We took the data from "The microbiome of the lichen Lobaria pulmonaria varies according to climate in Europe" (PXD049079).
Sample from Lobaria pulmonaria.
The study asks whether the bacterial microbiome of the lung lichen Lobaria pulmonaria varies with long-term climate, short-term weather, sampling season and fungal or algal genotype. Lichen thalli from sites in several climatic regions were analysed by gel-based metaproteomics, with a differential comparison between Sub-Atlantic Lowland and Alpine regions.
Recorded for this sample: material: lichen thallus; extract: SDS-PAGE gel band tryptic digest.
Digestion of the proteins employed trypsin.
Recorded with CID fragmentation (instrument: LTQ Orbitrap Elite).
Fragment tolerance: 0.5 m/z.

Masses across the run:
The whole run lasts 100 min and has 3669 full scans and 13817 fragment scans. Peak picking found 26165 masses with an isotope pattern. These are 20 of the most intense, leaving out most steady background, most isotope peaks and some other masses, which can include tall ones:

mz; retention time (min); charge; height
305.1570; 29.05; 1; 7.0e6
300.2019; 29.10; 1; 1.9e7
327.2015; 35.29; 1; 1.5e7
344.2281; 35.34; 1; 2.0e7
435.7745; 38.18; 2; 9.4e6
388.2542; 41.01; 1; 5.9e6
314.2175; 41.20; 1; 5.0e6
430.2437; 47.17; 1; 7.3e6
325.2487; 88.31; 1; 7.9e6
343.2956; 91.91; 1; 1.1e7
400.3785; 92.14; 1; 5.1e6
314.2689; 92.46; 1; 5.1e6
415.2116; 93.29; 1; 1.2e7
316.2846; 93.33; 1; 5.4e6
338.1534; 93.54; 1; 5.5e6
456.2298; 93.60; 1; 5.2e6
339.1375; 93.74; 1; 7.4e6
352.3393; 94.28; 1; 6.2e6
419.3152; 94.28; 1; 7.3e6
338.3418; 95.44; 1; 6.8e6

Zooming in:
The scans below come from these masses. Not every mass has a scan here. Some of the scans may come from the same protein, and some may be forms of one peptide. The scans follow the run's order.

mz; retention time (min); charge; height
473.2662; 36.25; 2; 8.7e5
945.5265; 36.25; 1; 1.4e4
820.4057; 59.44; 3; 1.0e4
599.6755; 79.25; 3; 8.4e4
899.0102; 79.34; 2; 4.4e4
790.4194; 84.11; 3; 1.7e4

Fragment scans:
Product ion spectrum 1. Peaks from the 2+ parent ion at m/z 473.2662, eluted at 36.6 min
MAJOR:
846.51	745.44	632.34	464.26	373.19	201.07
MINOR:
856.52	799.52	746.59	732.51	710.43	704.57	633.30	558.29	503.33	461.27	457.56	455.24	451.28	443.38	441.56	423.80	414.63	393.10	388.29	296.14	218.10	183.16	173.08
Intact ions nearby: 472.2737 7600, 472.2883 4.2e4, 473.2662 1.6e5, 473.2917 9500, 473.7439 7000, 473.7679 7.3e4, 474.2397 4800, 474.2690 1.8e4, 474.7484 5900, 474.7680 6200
Best hit: AEIEN[+0.9840]IKK - confident
Ions assigned: 173.08 = a(2), 201.07 = b(2), 296.14 = b(3)-H2O, 373.19 = y(6)^2+, 388.29 = y(3), 443.38 = b(4), 464.26 = precursor-H2O^2+, 503.33 = y(4), 558.29 = b(5), 632.34 = y(5), 633.30 = y(5) M+1, 745.44 = y(6), 746.59 = y(6) M+1, 856.52 = y(7)-H2O

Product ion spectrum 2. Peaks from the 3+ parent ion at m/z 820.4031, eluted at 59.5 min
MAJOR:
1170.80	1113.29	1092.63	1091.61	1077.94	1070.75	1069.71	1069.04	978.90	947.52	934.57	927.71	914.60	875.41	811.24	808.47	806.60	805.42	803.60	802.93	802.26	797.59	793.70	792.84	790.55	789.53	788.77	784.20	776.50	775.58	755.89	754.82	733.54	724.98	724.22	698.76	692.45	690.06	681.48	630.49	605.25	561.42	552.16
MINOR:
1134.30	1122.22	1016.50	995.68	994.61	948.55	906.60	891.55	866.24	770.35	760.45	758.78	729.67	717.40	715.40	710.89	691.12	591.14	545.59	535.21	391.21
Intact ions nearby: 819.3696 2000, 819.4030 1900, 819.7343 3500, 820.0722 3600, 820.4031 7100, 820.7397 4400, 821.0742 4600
Best hit: MSGDLSSNVTVSVTSSTISSNVASK with an M+1 precursor - possible; or MSGDLSSN[+0.9840]VTVSVTSSTISSNVASK - unlikely
The extra dalton could be deamidation or an isotope peak.
Protein: Keratin, type II cytoskeletal 2 epidermal (KRT2, P35908, Homo sapiens) (or a close relative), a common contaminant
Ions assigned (first sequence): 391.21 = b(4), 591.14 = b(6) or y(12)^2+, 605.25 = y(6), 630.49 = b(13)-H2O^2+, 690.06 = b(14)^2+, 692.45 = y(7), 733.54 = b(15)^2+, 805.42 = y(8), 806.60 = y(8) M+1, 891.55 = b(9), 906.60 = y(9), 927.71 = b(19)^2+, 934.57 = y(19)^2+, 1091.61 = b(11), 1092.63 = b(11) M+1, 1113.29 = b(23)^2+

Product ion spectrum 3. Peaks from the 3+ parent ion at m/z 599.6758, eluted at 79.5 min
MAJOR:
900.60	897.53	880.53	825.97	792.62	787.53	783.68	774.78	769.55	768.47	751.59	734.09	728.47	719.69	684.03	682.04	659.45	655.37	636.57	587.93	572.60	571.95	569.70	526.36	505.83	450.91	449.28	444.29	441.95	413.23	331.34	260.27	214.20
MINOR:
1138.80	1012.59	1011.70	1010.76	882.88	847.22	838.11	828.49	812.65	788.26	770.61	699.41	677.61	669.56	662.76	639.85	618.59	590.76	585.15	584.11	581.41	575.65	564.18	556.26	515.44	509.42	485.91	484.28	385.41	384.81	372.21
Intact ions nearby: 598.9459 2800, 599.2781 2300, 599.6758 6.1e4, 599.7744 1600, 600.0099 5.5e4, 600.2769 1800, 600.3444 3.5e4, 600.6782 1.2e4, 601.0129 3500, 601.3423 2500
Best hit: NVQALEIELQSQLALK - confident
Protein: Keratin, type I cytoskeletal 10 (KRT10, P13645, Homo sapiens) (or a close relative), a common contaminant
Ions assigned: 214.20 = b(2), 260.27 = y(2), 331.34 = y(3), 384.81 = b(7)^2+, 413.23 = b(4), 441.95 = y(8)-H2O^2+, 444.29 = y(4), 449.28 = b(8)^2+, 450.91 = y(8)^2+, 505.83 = b(9)^2+, 509.42 = b(5)-NH3, 515.44 = y(9)^2+, 526.36 = b(5), 571.95 = y(10)^2+, 636.57 = y(11)^2+, 655.37 = b(6), 659.45 = y(6), 677.61 = b(12)^2+, 684.03 = y(12)-H2O^2+, 719.69 = y(13)-H2O^2+, 728.47 = y(13)^2+, 734.09 = b(13)^2+, 768.47 = b(7), 769.55 = b(14)^2+, 783.68 = y(14)-H2O^2+, 787.53 = y(7), 792.62 = y(14)^2+, 825.97 = b(15)^2+, 880.53 = b(8)-NH3, 897.53 = b(8), 900.60 = y(8), 1010.76 = b(9), 1011.70 = y(9)-H2O, 1138.80 = b(10)

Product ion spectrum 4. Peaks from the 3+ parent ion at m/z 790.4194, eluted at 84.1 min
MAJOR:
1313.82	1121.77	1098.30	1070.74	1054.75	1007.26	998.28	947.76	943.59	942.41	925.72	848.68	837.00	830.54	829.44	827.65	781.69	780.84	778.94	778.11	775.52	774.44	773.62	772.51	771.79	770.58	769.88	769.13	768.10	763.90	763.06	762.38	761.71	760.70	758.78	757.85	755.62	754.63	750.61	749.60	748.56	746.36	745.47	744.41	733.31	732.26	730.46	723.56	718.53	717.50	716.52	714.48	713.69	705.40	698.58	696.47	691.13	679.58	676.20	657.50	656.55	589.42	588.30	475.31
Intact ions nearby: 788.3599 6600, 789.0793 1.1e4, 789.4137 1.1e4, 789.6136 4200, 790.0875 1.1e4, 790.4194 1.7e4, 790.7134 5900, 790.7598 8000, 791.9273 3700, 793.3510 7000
Best hit: NQILNLTTDN[+0.9840]ANILLQIDNAR with an M+1 precursor - probable
Protein: Keratin, type I cytoskeletal 10 (KRT10, P13645, Homo sapiens) (or a close relative), a common contaminant
Ions assigned: 475.31 = y(4), 588.30 = y(5), 589.42 = y(5) M+1, 657.50 = b(12)^2+, 696.47 = b(6), 713.69 = b(13)^2+, 716.52 = y(6), 770.58 = b(14)^2+, 829.44 = y(7), 830.54 = y(7) M+1, 837.00 = y(15)^2+, 942.41 = y(8), 943.59 = y(8) M+1, 947.76 = b(17)^2+, 1007.26 = y(18)^2+, 1313.82 = b(12)

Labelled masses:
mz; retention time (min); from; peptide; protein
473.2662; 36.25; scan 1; AEIEN[+0.9840]IKK; -
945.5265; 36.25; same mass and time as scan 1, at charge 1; AEIEN[+0.9840]IKK; -
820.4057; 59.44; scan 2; MSGDLSSNVTVSVTSSTISSNVASK with an M+1 precursor (uncertain); KRT2 of Homo sapiens (or a close relative), a contaminant
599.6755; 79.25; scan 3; NVQALEIELQSQLALK; KRT10 of Homo sapiens (or a close relative), a contaminant
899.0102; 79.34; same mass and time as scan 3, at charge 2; NVQALEIELQSQLALK; KRT10 of Homo sapiens (or a close relative), a contaminant
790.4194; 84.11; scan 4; NQILNLTTDN[+0.9840]ANILLQIDNAR with an M+1 precursor; KRT10 of Homo sapiens (or a close relative), a contaminant

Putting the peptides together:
- Scans 3 and 4: 2 peptides of Keratin, type I cytoskeletal 10 (KRT10, P13645, Homo sapiens), a common contaminant. These scans cover residues 208-228 and 371-386 of its 584 residues.